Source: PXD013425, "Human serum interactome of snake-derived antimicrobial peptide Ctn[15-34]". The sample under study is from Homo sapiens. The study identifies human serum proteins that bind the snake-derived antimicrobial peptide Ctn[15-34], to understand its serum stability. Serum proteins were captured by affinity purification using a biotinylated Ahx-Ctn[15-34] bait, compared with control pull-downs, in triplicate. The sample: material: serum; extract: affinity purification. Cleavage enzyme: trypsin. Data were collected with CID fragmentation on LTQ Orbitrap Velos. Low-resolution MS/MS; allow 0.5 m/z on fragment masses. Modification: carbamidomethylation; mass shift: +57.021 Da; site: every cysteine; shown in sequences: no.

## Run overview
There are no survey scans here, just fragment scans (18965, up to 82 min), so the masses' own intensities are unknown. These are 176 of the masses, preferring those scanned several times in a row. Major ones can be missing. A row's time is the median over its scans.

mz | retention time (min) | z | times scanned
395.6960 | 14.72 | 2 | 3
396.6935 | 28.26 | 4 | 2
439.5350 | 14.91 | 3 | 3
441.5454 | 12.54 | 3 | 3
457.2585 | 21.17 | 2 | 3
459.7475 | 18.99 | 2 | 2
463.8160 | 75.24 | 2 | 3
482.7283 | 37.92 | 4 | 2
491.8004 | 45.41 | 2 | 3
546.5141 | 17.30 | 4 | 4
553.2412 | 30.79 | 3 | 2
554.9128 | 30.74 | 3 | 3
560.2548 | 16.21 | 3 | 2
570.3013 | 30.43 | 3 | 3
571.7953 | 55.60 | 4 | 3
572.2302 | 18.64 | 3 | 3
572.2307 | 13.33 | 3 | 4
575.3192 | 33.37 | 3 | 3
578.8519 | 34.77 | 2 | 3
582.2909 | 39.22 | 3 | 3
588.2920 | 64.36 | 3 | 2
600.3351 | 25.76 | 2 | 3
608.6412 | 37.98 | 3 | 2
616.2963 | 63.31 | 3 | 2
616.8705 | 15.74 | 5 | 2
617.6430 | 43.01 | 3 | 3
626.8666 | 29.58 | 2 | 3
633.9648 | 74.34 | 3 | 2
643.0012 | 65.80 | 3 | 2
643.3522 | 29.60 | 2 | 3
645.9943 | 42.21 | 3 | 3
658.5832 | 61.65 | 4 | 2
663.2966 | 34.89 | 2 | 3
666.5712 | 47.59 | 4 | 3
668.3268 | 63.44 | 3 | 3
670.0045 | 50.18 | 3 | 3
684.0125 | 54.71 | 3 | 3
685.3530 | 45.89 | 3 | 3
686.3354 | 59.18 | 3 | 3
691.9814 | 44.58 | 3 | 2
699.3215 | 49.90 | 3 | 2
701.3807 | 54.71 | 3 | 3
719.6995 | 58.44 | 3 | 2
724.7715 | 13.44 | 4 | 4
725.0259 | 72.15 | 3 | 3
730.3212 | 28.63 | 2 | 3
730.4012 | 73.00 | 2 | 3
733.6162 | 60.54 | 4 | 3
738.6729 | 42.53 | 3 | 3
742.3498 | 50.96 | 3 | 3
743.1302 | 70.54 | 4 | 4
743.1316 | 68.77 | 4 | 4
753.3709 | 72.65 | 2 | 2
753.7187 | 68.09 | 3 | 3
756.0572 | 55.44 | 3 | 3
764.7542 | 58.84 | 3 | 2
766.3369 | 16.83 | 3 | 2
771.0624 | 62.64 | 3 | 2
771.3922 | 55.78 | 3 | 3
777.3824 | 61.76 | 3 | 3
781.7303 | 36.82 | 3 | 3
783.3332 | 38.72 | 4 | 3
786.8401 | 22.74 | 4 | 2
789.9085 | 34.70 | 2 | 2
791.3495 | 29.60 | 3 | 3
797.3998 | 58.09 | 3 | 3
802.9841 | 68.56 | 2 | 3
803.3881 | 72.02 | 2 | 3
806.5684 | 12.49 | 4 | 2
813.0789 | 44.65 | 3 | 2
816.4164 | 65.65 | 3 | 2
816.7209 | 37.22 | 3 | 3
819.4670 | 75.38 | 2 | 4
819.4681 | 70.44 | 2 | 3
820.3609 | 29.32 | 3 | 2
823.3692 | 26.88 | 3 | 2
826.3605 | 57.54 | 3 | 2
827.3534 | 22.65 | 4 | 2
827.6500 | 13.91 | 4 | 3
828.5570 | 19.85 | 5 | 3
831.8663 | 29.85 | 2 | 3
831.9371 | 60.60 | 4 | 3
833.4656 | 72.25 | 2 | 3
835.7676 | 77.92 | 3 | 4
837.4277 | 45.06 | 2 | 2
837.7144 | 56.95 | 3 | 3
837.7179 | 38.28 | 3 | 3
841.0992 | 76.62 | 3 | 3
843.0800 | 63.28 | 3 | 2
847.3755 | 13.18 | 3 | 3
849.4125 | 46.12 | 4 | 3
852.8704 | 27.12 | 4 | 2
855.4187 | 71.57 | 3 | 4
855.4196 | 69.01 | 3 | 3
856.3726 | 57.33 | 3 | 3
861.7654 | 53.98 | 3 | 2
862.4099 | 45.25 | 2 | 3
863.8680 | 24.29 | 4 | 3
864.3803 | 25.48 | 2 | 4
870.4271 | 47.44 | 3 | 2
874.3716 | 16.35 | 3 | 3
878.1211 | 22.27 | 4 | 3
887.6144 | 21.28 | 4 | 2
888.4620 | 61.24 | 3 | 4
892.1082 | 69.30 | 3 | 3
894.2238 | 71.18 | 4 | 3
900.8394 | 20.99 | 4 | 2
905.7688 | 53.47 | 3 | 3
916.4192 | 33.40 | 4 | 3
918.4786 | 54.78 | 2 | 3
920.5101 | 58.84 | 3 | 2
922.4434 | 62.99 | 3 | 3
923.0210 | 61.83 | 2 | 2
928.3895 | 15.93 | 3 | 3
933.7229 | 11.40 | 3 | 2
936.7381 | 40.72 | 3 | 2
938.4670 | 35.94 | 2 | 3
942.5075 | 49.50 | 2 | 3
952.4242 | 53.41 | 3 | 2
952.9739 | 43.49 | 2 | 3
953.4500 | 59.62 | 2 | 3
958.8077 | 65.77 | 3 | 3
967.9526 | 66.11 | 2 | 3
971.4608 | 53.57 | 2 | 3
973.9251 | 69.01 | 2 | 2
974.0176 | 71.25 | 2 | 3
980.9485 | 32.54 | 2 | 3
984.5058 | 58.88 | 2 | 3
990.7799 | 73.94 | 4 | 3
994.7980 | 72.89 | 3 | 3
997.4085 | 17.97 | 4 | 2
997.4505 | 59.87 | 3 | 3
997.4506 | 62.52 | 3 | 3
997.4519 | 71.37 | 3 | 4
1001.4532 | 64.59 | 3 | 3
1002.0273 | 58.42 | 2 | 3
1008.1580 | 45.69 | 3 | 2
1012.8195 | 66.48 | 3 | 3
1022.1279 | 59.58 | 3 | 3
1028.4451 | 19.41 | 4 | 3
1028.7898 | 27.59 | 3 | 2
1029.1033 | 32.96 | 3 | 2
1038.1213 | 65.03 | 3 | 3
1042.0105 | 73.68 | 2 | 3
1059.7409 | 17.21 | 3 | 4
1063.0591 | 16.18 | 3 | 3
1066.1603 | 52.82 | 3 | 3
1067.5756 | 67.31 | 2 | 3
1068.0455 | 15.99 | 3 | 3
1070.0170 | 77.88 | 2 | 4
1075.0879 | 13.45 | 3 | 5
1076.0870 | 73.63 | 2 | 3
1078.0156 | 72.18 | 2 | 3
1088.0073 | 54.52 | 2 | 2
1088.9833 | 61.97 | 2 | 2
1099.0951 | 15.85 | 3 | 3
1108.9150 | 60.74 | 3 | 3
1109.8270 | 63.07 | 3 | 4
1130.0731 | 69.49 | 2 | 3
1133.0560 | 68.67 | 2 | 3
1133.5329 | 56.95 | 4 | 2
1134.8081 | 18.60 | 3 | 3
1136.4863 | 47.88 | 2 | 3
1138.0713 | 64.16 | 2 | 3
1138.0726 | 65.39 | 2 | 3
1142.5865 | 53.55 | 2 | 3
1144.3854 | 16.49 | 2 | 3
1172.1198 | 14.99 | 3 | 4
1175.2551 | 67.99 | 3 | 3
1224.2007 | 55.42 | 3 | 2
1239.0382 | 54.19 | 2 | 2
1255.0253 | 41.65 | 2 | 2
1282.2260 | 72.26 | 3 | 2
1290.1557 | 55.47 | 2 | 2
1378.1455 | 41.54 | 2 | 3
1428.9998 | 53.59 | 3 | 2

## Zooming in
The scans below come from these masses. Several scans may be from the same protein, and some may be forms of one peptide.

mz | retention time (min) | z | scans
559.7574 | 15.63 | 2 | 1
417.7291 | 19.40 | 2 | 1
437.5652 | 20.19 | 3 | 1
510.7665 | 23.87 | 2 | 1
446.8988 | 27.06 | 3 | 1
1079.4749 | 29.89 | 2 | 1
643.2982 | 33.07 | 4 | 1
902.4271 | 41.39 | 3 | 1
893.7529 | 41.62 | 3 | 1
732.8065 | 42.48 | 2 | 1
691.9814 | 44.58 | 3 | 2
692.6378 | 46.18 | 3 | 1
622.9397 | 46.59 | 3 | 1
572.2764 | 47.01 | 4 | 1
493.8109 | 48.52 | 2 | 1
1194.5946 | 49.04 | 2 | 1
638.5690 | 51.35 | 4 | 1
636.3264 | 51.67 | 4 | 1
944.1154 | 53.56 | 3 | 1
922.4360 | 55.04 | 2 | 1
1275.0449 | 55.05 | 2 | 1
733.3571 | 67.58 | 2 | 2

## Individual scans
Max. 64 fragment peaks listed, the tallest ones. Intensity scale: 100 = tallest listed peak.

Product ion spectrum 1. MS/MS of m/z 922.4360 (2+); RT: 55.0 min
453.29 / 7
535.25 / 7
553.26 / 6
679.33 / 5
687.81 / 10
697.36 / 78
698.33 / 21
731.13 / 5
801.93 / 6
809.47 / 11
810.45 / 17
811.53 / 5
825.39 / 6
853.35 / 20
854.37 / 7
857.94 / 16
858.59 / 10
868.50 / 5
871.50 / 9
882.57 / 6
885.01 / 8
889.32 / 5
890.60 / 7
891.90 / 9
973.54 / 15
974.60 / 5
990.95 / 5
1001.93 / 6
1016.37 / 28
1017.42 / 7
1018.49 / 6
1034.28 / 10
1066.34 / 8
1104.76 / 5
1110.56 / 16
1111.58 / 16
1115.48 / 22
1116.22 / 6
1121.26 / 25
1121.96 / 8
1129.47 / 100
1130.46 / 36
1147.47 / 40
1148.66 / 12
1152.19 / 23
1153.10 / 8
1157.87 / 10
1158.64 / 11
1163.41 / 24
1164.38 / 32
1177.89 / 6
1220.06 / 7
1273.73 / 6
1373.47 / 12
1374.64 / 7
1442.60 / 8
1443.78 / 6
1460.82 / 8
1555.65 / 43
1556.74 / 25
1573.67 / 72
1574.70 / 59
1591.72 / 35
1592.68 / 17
Assigned peaks: 1129.47 (b9-H2O), 697.36 (y6), 1573.67 (b13-H2O), 1574.70 (b13-H2O isotope), 1147.47 (b9), 1130.46 (b9-H2O isotope), 1591.72 (b13), 1016.37 (b8-H2O), 698.33 (y6 isotope), 853.35 (b7-H2O), 810.45 (y7), 1592.68 (b13 isotope), 857.94 (y14 2+), 1110.56 (y9), 973.54 (y8), 1148.66 (b9 isotope), 809.47 (y13 2+), 1034.28 (b8), 871.50 (b7), 553.26 (b5-H2O), 1273.73 (y10), 679.33 (y6-H2O), 974.60 (y8 isotope), 811.53 (y7 isotope)
Interpretation: EPQDTYHYLPFSLPH
Confidence: 99%
Source protein: Clusterin (CLU, P10909)

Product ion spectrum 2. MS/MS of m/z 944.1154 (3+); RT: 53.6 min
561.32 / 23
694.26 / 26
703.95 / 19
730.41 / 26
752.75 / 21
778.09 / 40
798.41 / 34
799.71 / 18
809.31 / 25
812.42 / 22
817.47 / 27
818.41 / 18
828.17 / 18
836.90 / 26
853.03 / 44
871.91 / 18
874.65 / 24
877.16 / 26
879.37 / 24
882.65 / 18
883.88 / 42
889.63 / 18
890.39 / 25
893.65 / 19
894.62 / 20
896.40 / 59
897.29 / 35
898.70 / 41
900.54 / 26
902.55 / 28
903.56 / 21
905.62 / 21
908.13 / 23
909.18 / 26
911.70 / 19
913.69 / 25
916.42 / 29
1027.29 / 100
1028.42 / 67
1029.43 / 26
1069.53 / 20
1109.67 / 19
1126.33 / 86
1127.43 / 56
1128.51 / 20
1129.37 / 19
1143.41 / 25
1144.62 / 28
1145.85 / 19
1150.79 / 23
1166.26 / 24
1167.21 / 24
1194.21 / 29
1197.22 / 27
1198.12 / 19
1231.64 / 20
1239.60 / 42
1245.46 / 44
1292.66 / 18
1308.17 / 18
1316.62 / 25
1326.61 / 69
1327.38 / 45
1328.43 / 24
Assigned peaks: 1027.29 (y9), 1126.33 (y10), 1326.61 (y12), 1028.42 (y9 isotope), 896.40 (y8), 1127.43 (y10 isotope), 853.03 (b16 2+), 1245.46 (b24 2+), 883.88 (b25 3+), 1239.60 (y11), 778.09 (b22 3+), 897.29 (y8 isotope), 1194.21 (y22 2+), 902.55 (b17 2+), 817.47 (b8), 809.31 (y7), 1166.26 (b22 2+), 1150.79 (y21 2+), 893.65 (b17-H2O 2+), 818.41 (b8 isotope)
Interpretation: TVDKSTGKPTLYNVSLVMSDTAGTCY with a sodium ion in place of a proton (+21.982 Da) (unlocalised)
Confidence: 40%
Lower-ranked matches: none of these, probability 60%
Source protein: Immunoglobulin mu heavy chain (P0DOX6), if the peptide is right

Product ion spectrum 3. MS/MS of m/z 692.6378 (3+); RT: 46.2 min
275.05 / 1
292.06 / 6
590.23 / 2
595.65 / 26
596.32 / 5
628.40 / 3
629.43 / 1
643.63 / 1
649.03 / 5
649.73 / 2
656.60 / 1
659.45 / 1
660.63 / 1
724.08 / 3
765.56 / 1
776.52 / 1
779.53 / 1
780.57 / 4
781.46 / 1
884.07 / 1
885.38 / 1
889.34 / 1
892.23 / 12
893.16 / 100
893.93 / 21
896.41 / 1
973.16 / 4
Assigned peaks: 893.16 (y15 2+), 595.65 (y15 3+), 292.06 (b2), 649.03 (y16 3+), 780.57 (y13 2+), 973.16 (y16 2+), 628.40 (y6), 724.08 (y12 2+), 896.41 (y8), 629.43 (y6 isotope)
Interpretation: MCPQLQ[Deamidated]Q[Deamidated]YEMHGPEGLR
Confidence: 70%
Lower-ranked matches: MCPQ[Deamidated]LQQ[Deamidated]YEMHGPEGLR, probability 15%; none of these, probability 15%
Source protein: Alpha-2-macroglobulin (A2M, P01023)

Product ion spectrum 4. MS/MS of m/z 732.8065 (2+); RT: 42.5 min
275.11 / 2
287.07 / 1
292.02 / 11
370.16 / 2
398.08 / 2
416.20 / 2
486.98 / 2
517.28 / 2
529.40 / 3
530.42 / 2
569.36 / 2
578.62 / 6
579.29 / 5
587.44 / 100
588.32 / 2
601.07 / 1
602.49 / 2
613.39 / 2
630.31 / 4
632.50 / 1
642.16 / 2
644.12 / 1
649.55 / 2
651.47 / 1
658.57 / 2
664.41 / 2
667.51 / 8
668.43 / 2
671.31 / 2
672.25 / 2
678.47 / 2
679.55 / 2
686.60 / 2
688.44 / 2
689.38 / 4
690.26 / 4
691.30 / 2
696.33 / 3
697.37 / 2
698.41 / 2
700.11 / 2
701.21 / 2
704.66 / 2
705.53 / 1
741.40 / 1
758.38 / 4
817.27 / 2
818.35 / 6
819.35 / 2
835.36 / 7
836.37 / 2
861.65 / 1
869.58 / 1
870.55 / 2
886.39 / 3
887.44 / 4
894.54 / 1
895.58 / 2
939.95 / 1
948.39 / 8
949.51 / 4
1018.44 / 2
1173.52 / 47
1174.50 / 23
Assigned peaks: 587.44 (y9 2+), 1173.52 (y9), 1174.50 (y9 isotope), 292.02 (b2), 667.51 (y10 2+), 948.39 (y7), 835.36 (y6), 818.35 (y6-NH3), 579.29 (y4), 690.26 (y5-NH3), 758.38 (b6), 689.38 (y5-H2O), 949.51 (y7 isotope), 630.31 (b5), 886.39 (b7), 817.27 (y6-H2O), 691.30 (y5-NH3 isotope), 836.37 (y6 isotope), 613.39 (b5-NH3), 416.20 (y3), 819.35 (y6-NH3 isotope)
Interpretation: MCPQLQQYEMH
Confidence: 99%
Source protein: Alpha-2-macroglobulin (A2M, P01023)

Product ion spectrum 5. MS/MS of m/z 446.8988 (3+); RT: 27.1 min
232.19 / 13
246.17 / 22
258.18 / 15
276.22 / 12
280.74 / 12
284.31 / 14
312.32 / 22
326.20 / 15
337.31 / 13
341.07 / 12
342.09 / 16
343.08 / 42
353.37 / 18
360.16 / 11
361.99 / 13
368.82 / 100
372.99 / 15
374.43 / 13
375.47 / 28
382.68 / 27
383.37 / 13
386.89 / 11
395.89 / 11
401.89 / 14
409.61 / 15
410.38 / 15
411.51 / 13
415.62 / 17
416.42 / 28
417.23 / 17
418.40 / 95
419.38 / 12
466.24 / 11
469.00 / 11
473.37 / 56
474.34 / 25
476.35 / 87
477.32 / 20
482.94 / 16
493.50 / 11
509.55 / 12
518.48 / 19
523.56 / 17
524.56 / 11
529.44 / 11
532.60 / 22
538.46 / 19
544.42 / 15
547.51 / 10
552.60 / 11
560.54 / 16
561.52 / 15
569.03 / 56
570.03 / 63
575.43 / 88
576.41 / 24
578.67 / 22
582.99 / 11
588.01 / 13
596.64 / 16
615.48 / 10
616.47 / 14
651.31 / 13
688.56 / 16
Assigned peaks: 575.43 (y5), 476.35 (y4), 473.37 (b4-H2O), 576.41 (y5 isotope), 532.60 (b9 2+), 477.32 (y4 isotope), 482.94 (b8 2+), 688.56 (y6), 326.20 (b5 2+ or a3), 651.31 (b5), 276.22 (y2), 493.50 (y8 2+)
Interpretation: [Gln->pyro-Glu]-QNKHCLVTVEK
Confidence: 99%
Source protein: Vitamin K-dependent protein S (PROS1, P07225)

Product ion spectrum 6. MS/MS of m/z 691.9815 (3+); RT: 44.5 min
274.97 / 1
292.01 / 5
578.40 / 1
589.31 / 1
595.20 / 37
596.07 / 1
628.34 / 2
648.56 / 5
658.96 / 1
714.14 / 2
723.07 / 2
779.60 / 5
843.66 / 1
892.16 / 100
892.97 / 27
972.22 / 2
Compared with scan 4, this peptide measures about 609.32 Da heavier. Shared peaks include scan 4's b2. Shifted by that mass, divided by the ion's charge: that scan's y9 2+ to 892.16 (y15 2+ here), y10 2+ to 972.22 (y16 2+ here).
Assigned peaks: 892.16 (y15 2+), 595.20 (y10 2+ or y15 3+), 292.01 (b2), 779.60 (y13 2+), 648.56 (y16 3+), 972.22 (y16 2+)
Interpretation: MCPQLQQYEMHGPEGLR
Confidence: 99%
Source protein: Alpha-2-macroglobulin (A2M, P01023)

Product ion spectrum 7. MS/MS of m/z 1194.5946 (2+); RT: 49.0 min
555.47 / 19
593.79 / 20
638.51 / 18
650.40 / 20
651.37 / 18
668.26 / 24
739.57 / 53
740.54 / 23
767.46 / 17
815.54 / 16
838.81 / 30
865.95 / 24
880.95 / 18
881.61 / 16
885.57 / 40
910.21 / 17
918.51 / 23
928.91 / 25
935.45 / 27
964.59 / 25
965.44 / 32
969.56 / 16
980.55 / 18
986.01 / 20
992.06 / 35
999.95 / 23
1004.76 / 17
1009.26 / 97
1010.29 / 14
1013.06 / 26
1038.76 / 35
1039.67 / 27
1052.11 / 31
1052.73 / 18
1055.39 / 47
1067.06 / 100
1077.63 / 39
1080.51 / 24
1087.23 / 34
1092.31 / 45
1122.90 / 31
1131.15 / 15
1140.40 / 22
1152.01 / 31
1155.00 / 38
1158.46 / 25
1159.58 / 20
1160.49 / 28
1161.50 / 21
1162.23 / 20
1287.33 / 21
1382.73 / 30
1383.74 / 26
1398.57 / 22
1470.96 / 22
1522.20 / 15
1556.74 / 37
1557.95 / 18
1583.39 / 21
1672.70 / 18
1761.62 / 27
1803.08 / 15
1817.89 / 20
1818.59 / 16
Assigned peaks: 1009.26 (y20 2+), 739.57 (y7), 1556.74 (y15), 1038.76 (y10), 1382.73 (y13), 838.81 (y8), 1039.67 (y10 isotope), 1383.74 (y13 isotope), 668.26 (b7-NH3 or y6), 740.54 (y7 isotope), 1817.89 (y18), 555.47 (y5), 815.54 (b8-NH3)
Interpretation: QQN[Deamidated]AQGGFSSTQDTVVALHALSK
Confidence: 50%
Lower-ranked matches: QQNAQGGFSSTQ[Deamidated]DTVVALHALSK, probability 25%; QQNAQ[Deamidated]GGFSSTQDTVVALHALSK, probability 10%; QQ[Deamidated]NAQGGFSSTQDTVVALHALSK, probability 5%; none of these, probability 10%
Source protein: Alpha-2-macroglobulin (A2M, P01023)

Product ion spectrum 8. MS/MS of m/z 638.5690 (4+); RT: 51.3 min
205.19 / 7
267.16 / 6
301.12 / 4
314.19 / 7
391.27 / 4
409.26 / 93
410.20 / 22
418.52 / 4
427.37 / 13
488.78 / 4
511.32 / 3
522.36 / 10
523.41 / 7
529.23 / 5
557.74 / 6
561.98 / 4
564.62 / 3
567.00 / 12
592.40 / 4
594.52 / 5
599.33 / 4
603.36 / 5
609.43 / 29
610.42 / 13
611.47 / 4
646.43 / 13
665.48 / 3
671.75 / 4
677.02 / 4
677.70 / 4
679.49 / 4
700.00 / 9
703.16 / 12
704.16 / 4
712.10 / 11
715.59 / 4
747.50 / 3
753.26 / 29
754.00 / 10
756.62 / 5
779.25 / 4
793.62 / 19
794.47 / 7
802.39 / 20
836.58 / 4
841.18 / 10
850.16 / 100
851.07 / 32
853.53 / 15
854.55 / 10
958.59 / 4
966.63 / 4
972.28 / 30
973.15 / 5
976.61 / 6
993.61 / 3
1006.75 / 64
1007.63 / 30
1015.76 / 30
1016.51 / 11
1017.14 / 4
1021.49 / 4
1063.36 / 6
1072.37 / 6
Assigned peaks: 850.16 (b13 2+), 409.26 (y3), 1006.75 (b16-H2O 2+), 1015.76 (b16 2+), 972.28 (b15 2+), 753.26 (y18 3+), 609.43 (y5), 410.20 (y3 isotope), 802.39 (y19 3+), 793.62 (b12 2+), 853.53 (y7), 427.37 (y7 2+), 610.42 (y5 isotope), 567.00 (b13 3+), 712.10 (b11 2+), 841.18 (b13-H2O 2+), 854.55 (y7 isotope), 522.36 (y4), 267.16 (a2), 756.62 (y6), 1021.49 (b8), 715.59 (y11 2+), 966.63 (y8), 391.27 (y3-H2O)
Interpretation: FFTREPQDTYHYLPFSLPHR
Confidence: 99%
Source protein: Clusterin (CLU, P10909)

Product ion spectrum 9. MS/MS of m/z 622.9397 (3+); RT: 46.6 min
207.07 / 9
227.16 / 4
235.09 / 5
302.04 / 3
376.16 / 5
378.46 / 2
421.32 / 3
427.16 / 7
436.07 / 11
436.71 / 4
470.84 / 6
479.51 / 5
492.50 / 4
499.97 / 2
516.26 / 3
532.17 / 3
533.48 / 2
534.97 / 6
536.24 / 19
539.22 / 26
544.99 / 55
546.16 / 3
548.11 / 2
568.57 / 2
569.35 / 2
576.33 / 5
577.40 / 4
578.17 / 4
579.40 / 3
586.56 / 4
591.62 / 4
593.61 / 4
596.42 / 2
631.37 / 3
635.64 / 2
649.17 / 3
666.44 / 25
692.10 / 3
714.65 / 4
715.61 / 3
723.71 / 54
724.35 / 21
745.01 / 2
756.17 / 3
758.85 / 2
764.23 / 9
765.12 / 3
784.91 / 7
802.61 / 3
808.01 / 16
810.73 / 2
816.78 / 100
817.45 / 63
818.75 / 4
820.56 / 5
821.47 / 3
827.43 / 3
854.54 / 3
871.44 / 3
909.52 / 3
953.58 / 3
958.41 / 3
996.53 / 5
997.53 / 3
Assigned peaks: 816.78 (y13 2+), 544.99 (y13 3+), 723.71 (y12 2+), 666.44 (y11 2+), 536.24 (b4 or y9 2+), 808.01 (y13-H2O 2+), 436.07 (y7 2+), 207.07 (a2), 376.16 (y3), 235.09 (b2), 996.53 (b8), 649.17 (b5), 909.52 (b7), 871.44 (y7), 421.32 (b3), 958.41 (y8), 997.53 (b8 isotope)
Interpretation: AYWDIM[Oxidation]ISN[Deamidated]HQN[Deamidated]SNR
Confidence: 65%
Lower-ranked matches: AYWDIM[Oxidation]ISN[Deamidated]HQ[Deamidated]NSNR, probability 20%; AYWDIM[Oxidation]ISN[Deamidated]HQNSN[Deamidated]R, probability 5%
Source protein: Serum amyloid A-4 protein (SAA4, P35542)

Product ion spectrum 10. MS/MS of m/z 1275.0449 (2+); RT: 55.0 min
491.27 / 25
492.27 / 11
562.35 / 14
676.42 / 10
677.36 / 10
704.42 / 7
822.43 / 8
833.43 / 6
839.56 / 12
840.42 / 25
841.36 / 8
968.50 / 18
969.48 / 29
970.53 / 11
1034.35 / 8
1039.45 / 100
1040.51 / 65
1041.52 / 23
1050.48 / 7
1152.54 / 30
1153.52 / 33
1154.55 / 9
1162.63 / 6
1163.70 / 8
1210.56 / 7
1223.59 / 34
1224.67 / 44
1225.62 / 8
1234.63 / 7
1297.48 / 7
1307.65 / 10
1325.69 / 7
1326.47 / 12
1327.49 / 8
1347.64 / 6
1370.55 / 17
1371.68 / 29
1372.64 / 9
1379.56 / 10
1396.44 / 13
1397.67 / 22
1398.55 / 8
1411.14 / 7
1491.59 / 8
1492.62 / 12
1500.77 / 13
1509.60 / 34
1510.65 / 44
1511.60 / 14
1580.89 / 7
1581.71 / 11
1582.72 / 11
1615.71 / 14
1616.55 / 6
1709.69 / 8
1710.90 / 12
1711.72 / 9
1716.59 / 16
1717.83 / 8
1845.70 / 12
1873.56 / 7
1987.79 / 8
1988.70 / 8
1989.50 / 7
Assigned peaks: 1040.51 (y9), 1224.67 (y11), 1509.60 (b12), 1153.52 (y10), 969.48 (y8), 1371.68 (y12), 840.42 (y7), 491.27 (y4), 1041.52 (y9 isotope), 1615.71 (y14), 562.35 (y5), 1500.77 (y13), 1845.70 (y16), 970.53 (y8 isotope), 492.27 (y4 isotope), 676.42 (a5), 1307.65 (b10-H2O), 677.36 (y6), 1154.55 (y10 isotope), 1372.64 (y12 isotope), 1225.62 (y11 isotope), 1987.79 (b16), 1988.70 (b16 isotope), 822.43 (y7-H2O), 841.36 (y7 isotope), 1709.69 (b14), 1491.59 (b12-H2O), 1325.69 (b10), 1580.89 (b13), 704.42 (b5), 833.43 (b6), 1616.55 (y14 isotope)
Interpretation: VYDYYETDEFAIAEYN[Deamidated]APCSK
Confidence: 90%
Source protein: Alpha-2-macroglobulin (A2M, P01023)

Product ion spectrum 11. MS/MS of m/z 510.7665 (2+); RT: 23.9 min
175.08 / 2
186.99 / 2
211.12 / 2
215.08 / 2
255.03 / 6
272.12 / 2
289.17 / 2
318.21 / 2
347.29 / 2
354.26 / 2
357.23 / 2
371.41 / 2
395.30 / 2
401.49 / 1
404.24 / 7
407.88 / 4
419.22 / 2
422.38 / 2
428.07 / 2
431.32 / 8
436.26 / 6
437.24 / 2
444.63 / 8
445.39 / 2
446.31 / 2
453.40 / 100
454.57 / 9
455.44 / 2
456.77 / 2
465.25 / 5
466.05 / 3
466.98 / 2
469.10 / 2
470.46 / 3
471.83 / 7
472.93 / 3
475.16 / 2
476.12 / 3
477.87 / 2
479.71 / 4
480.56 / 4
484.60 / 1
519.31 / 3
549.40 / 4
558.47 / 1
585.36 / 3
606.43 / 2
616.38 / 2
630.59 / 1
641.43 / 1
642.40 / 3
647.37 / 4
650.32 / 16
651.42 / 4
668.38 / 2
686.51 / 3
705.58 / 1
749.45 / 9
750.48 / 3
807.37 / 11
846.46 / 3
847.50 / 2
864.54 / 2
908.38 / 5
Assigned peaks: 453.40 (y7 2+), 650.32 (y5), 749.45 (y6), 436.26 (y3), 651.42 (y5 isotope), 549.40 (y4), 585.36 (b5), 750.48 (y6 isotope), 686.51 (b6), 846.46 (b7), 419.22 (y3-NH3), 175.08 (y1), 668.38 (b6-H2O), 437.24 (y3 isotope), 847.50 (b7 isotope)
Interpretation: DRVTITCR
Confidence: 99%
Source protein: Immunoglobulin kappa light chain (P0DOX7) (or a close relative)

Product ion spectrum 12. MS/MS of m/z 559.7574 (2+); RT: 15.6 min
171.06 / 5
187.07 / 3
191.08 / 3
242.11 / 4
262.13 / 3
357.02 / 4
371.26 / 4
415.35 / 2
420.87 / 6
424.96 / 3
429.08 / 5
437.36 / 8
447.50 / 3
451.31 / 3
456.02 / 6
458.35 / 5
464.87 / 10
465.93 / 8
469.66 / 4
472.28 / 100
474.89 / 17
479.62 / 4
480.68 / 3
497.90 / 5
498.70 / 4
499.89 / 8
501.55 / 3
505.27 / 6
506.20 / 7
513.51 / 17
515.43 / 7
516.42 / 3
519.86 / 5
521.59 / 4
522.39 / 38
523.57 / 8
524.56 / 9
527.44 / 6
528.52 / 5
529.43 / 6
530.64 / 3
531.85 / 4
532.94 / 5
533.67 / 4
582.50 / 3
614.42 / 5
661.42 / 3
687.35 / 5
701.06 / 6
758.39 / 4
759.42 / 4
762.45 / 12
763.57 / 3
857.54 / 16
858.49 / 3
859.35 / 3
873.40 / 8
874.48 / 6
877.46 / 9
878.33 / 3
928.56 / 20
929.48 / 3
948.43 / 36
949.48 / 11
Assigned peaks: 522.39 (b10 2+), 948.43 (y9), 928.56 (b9), 474.89 (y9 2+), 513.51 (b10-H2O 2+), 857.54 (b8), 762.45 (y7), 949.48 (y9 isotope), 464.87 (b9 2+), 524.56 (y10 2+), 877.46 (y8), 505.27 (y5), 458.35 (b5), 614.42 (b6), 858.49 (b8 isotope), 878.33 (y8 isotope), 262.13 (y3), 191.08 (y2), 763.57 (y7 isotope), 661.42 (y6), 929.48 (b9 isotope)
Interpretation: AVADTRDQADG
Confidence: 99%
Source protein: Polymeric immunoglobulin receptor (PIGR, P01833)

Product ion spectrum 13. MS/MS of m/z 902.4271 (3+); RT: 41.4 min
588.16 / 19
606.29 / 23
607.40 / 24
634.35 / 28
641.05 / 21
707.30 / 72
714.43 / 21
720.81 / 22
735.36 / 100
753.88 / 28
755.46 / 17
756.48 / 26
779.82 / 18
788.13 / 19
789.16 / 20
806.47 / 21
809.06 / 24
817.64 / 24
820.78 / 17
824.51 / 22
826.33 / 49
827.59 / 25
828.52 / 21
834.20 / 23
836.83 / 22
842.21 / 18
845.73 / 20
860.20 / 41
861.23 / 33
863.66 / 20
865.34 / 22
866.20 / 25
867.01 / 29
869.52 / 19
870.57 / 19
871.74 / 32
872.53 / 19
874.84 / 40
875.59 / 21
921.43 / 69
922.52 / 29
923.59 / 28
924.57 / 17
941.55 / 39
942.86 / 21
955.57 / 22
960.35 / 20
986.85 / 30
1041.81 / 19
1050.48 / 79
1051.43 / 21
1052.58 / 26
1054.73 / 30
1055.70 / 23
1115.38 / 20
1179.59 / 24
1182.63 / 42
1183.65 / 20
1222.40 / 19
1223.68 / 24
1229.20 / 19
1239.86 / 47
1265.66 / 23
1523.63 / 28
Assigned peaks: 1050.48 (y9), 707.30 (y6), 921.43 (y8), 826.33 (y15 2+), 1239.86 (y22 2+), 1182.63 (b10), 941.55 (b8), 1054.73 (b9), 922.52 (y8 isotope), 1523.63 (y14), 756.48 (b6), 1055.70 (b9 isotope), 606.29 (y5), 1265.66 (y11), 720.81 (b13 2+), 1051.43 (y9 isotope), 806.47 (y7), 1115.38 (b20 2+), 1183.65 (b10 isotope), 870.57 (b7), 755.46 (b14-H2O 2+)
Interpretation: VQWKVDNALQSGNSQES[Formyl]VTEQDSK
Confidence: 50%
Lower-ranked matches: VQWKVDNALQSGNSQESVTEQDS[Formyl]K, probability 25%; VQWKVDNALQSGNSQESVT[Formyl]EQDSK, probability 10%
Source protein: Immunoglobulin kappa light chain (P0DOX7) (or a close relative)

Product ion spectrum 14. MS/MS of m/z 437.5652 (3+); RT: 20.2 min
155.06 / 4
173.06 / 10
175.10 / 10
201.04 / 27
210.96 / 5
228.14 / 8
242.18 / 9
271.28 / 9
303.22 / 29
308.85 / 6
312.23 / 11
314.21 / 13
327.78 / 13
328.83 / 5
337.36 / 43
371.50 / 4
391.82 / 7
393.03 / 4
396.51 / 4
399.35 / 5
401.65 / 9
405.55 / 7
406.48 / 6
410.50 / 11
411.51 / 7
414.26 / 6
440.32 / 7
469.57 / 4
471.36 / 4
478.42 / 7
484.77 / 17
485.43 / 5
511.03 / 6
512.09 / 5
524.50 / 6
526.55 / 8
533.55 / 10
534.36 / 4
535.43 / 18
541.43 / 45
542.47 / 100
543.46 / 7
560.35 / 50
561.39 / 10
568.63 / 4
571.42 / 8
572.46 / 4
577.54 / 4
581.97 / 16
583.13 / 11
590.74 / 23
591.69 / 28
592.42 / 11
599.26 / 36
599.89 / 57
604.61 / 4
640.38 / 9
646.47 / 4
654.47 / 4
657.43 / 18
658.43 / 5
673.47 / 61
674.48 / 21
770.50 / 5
Assigned peaks: 541.43 (y5), 599.26 (y12 2+), 303.22 (y3), 657.43 (b7), 327.78 (y6 2+), 175.10 (y1), 271.28 (y5 2+), 440.32 (y4), 770.50 (b8), 399.35 (b4), 658.43 (b7 isotope), 654.47 (y6)
Interpretation: LDGINSGITHAGR
Confidence: 99%
Source protein: Suprabasin (SBSN, Q6UWP8)

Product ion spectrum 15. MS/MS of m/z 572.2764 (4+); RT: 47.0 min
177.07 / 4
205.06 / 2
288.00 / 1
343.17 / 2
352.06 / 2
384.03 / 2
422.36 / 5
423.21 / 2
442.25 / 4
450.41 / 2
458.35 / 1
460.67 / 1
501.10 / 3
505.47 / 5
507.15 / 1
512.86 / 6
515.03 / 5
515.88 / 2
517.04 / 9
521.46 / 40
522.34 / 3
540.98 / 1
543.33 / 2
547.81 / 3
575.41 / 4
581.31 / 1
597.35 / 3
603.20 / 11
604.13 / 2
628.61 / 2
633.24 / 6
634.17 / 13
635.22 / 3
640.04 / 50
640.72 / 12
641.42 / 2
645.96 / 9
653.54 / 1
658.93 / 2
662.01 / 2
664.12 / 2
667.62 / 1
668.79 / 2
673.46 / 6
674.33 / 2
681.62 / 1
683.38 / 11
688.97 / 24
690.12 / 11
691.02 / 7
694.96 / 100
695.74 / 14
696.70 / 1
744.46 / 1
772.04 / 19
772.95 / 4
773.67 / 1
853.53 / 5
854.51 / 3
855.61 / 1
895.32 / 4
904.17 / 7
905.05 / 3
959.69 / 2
Assigned peaks: 640.04 (y16-H2O 3+ or y16-NH3 3+), 772.04 (y13 2+), 603.20 (y15 3+), 645.96 (y16 3+), 904.17 (y15 2+), 853.53 (y14 2+), 575.41 (y10 2+), 177.07 (a2), 205.06 (b2), 343.17 (y3-H2O), 352.06 (b3)
Interpretation: GFM[Oxidation]QTYYDDHLRDLGPLTK
Confidence: 99%
Source protein: Apolipoprotein C-IV (APOC4, P55056)

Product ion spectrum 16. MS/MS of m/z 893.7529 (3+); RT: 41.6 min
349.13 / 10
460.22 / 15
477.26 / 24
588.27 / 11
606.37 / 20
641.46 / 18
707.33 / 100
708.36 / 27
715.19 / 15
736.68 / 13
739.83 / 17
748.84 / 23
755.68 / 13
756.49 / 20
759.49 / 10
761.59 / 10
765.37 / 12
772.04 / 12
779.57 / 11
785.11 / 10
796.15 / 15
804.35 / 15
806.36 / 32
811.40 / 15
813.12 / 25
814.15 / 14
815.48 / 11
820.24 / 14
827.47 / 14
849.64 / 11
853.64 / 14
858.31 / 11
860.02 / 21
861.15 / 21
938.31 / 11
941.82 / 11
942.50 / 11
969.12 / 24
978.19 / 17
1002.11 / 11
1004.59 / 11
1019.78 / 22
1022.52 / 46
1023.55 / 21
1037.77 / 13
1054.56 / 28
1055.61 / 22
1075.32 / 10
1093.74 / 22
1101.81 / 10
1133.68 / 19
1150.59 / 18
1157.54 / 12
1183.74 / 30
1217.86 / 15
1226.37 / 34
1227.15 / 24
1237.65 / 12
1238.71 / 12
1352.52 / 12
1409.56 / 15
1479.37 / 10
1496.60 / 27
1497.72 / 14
Assigned peaks: 707.33 (y6), 1022.52 (y9), 1226.37 (y22 2+), 806.36 (y7), 1183.74 (b10), 1496.60 (y14), 708.36 (y6 isotope), 813.12 (y15 2+), 477.26 (y4), 748.84 (y14 2+), 1023.55 (y9 isotope), 606.37 (y5), 756.49 (b6), 1133.68 (y21 2+), 641.46 (b5), 1150.59 (y10), 978.19 (b18-H2O 2+), 460.22 (y4-NH3), 1409.56 (y13), 1497.72 (y14 isotope), 1037.77 (b19 2+), 1237.65 (y11), 1352.52 (y12), 765.37 (b14 2+), 942.50 (b8), 588.27 (y5-H2O), 349.13 (y3)
Interpretation: VQWKVDN[Deamidated]ALQSGN[Deamidated]SQESVTEQDSK
Confidence: 80%
Lower-ranked matches: VQWKVDNALQ[Deamidated]SGN[Deamidated]SQESVTEQDSK, probability 10%
Source protein: Immunoglobulin kappa light chain (P0DOX7) (or a close relative)

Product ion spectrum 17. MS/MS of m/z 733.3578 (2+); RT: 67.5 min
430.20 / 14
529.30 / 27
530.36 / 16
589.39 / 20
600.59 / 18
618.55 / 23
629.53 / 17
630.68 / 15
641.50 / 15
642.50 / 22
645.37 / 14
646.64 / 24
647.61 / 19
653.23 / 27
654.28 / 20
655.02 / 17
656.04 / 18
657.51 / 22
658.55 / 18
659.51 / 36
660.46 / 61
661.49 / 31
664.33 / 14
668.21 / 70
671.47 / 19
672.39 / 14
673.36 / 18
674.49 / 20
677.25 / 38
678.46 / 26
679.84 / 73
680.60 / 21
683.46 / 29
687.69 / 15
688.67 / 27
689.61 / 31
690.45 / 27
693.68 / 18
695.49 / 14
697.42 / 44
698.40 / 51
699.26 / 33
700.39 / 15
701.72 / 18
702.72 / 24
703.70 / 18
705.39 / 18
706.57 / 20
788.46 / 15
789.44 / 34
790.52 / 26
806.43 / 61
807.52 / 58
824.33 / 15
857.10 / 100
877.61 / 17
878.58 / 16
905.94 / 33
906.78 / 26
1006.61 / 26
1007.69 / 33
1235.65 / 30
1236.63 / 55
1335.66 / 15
Assigned peaks: 660.46 (y6), 806.43 (b7), 789.44 (y7), 661.49 (y6 isotope), 1235.65 (b11), 1006.61 (b9), 589.39 (y5), 877.61 (b8), 788.46 (b7-H2O)
Interpretation: SLFTDLEAENDVL
Confidence: 70%
Lower-ranked matches: none of these, probability 30%
Source protein: Alpha-2-macroglobulin (A2M, P01023), if the peptide is right

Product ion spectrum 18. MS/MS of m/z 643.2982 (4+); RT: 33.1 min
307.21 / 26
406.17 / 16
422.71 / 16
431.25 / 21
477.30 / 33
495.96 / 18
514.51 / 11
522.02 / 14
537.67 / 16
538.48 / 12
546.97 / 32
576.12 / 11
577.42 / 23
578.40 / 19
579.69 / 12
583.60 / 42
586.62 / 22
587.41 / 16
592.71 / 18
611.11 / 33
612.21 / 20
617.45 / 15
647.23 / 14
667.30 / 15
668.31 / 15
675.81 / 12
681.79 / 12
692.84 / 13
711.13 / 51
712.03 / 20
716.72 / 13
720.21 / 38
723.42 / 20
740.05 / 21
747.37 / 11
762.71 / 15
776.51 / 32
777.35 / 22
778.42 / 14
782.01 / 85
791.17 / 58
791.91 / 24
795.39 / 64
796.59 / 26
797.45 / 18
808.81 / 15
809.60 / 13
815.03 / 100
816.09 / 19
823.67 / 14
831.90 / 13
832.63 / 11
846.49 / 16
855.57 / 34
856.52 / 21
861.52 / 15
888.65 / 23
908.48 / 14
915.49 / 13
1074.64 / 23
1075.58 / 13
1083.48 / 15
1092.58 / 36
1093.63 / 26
Assigned peaks: 815.03 (y21 3+), 795.39 (y7), 791.17 (y14 2+), 711.13 (y13 2+), 1092.58 (y10), 855.57 (y15 2+), 477.30 (y4), 611.11 (y11 2+), 776.51 (y20 3+), 546.97 (y10 2+), 307.21 (y2), 1093.63 (y10 isotope), 796.59 (y7 isotope), 888.65 (b15 2+), 431.25 (b7 2+), 740.05 (b12 2+), 495.96 (b8 2+), 406.17 (y3), 861.52 (b7), 908.48 (y8), 647.23 (b5), 831.90 (b14 2+), 675.81 (b11 2+)
Interpretation: KDCKDVDECSLKPSICGTAVCK
Confidence: 99%
Source protein: Vitamin K-dependent protein S (PROS1, P07225)

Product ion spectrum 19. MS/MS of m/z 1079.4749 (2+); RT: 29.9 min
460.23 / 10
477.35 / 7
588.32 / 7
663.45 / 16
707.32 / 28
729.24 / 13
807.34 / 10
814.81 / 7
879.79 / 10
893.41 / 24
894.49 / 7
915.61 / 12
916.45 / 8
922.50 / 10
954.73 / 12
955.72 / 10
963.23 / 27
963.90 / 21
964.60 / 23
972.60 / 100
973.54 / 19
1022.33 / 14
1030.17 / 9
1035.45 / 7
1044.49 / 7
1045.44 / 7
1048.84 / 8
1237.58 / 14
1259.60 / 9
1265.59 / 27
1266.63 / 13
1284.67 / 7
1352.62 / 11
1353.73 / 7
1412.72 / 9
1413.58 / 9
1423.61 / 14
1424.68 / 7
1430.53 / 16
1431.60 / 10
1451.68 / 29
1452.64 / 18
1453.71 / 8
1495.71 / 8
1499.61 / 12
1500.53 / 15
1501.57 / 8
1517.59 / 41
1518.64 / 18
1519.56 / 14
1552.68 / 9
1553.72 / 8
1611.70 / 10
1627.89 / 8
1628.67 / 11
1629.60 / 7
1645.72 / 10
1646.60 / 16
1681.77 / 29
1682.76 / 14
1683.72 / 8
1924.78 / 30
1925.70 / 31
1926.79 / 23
Assigned peaks: none made
Interpretation: unassigned

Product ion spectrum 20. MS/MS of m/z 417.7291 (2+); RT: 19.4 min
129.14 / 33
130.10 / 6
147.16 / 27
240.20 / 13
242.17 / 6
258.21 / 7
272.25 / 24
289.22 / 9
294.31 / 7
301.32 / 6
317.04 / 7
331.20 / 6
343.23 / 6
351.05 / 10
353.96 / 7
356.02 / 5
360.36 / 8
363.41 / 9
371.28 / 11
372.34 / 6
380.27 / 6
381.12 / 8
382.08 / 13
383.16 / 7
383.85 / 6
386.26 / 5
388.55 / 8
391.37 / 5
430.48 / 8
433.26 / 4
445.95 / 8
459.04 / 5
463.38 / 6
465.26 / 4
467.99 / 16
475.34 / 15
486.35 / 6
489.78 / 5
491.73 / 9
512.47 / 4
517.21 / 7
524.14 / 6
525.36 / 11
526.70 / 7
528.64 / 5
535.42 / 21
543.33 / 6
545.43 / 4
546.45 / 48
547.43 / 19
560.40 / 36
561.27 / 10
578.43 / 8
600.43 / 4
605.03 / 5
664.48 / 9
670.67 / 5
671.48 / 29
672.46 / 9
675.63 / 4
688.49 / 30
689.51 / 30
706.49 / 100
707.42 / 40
Assigned peaks: 706.49 (y6), 546.45 (y5), 707.42 (y6 isotope), 560.40 (b5), 129.14 (y1-H2O), 688.49 (b6), 671.48 (b6-NH3), 147.16 (y1), 272.25 (b2-NH3), 547.43 (y5 isotope), 475.34 (y4), 371.28 (y3-NH3), 561.27 (b5 isotope), 289.22 (b2), 672.46 (b6-NH3 isotope), 360.36 (b3), 258.21 (y2-NH3), 543.33 (b5-NH3), 343.23 (b3-NH3)
Interpretation: KCASLQK
Confidence: 99%
Source protein: Albumin (ALB, P02768)

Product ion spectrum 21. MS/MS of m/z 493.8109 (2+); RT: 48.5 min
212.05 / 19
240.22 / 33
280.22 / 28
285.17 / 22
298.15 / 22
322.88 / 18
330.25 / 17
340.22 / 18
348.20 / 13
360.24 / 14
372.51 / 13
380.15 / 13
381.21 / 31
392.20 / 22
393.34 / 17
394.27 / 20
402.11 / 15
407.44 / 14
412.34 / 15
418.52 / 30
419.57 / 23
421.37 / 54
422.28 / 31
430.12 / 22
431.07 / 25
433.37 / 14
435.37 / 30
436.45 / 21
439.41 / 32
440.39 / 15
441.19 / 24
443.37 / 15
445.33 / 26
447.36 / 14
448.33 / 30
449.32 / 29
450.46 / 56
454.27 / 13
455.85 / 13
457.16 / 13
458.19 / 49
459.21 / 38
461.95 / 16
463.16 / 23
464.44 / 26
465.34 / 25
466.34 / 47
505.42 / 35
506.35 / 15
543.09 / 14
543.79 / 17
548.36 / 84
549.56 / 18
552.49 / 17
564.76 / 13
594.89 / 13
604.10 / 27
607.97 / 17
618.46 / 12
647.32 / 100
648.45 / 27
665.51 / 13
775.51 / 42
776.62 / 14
Assigned peaks: 647.32 (y5), 548.36 (y4), 775.51 (y6), 439.41 (b4), 435.37 (y3), 648.45 (y5 isotope), 212.05 (b2), 549.56 (y4 isotope), 340.22 (b3), 552.49 (b5), 776.62 (y6 isotope)
Interpretation: PNKVIFIR
Confidence: 98%
Source protein: Alpha-2-macroglobulin (A2M, P01023)

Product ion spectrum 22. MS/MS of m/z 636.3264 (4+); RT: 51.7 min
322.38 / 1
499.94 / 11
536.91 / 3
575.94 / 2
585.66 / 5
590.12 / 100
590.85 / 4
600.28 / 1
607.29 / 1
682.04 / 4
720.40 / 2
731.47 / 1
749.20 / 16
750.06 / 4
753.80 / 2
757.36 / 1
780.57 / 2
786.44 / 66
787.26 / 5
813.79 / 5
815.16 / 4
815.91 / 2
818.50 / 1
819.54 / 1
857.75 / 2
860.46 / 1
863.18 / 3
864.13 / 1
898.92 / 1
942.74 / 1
Assigned peaks: none made
Interpretation: no confident match

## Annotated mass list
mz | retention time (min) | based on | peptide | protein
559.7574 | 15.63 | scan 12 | AVADTRDQADG | PIGR
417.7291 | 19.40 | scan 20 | KCASLQK | ALB
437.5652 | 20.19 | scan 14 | LDGINSGITHAGR | SBSN
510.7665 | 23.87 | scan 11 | DRVTITCR | Immunoglobulin kappa light chain (P0DOX7) (or a close relative)
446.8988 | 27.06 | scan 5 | [Gln->pyro-Glu]-QNKHCLVTVEK | PROS1
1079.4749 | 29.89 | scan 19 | unlabelled | -
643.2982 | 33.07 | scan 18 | KDCKDVDECSLKPSICGTAVCK | PROS1
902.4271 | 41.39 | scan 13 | VQWKVDNALQSGNSQES[Formyl]VTEQDSK (site uncertain) | Immunoglobulin kappa light chain (P0DOX7) (or a close relative)
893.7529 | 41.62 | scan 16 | VQWKVDN[Deamidated]ALQSGN[Deamidated]SQESVTEQDSK (site uncertain) | Immunoglobulin kappa light chain (P0DOX7) (or a close relative)
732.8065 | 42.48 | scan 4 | MCPQLQQYEMH | A2M
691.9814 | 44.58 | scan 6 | MCPQLQQYEMHGPEGLR | A2M
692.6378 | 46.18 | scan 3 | MCPQLQ[Deamidated]Q[Deamidated]YEMHGPEGLR (site uncertain) | A2M
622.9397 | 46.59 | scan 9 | AYWDIM[Oxidation]ISN[Deamidated]HQN[Deamidated]SNR (site uncertain) | SAA4
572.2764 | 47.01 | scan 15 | GFM[Oxidation]QTYYDDHLRDLGPLTK | APOC4
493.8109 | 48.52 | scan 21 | PNKVIFIR | A2M
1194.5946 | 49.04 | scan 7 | QQN[Deamidated]AQGGFSSTQDTVVALHALSK (site uncertain) | A2M
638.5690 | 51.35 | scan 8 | FFTREPQDTYHYLPFSLPHR | CLU
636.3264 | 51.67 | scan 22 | unlabelled | -
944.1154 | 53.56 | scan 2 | TVDKSTGKPTLYNVSLVMSDTAGTCY with a sodium ion in place of a proton (+21.982 Da) (unlocalised) (only a guess) | Immunoglobulin mu heavy chain (P0DOX6), if the peptide is right
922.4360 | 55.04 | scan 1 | EPQDTYHYLPFSLPH | CLU
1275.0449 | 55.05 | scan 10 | VYDYYETDEFAIAEYN[Deamidated]APCSK | A2M
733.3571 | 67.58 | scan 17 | SLFTDLEAENDVL (uncertain) | A2M, if the peptide is right

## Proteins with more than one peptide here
- Scans 1 and 8: 2 peptides of Clusterin (CLU, P10909). These scans cover residues 195-214 of its 449 residues.
- Scans 3, 4, 6, 7, 10 and 21: 5 peptides of Alpha-2-macroglobulin (A2M, P01023). These scans cover residues 380-387, 688-704, 1241-1263 and 1449-1469 of its 1474 residues. Scan 17 may belong here too.
- Scans 5 and 18: 2 peptides of Vitamin K-dependent protein S (PROS1, P07225). These scans cover residues 197-218 and 471-481 of its 676 residues.
- Scans 11, 13 and 16: 2 peptides of Immunoglobulin kappa light chain (P0DOX7). These scans cover residues 17-24 and 146-169 of its 214 residues. Each could also come from a close relative.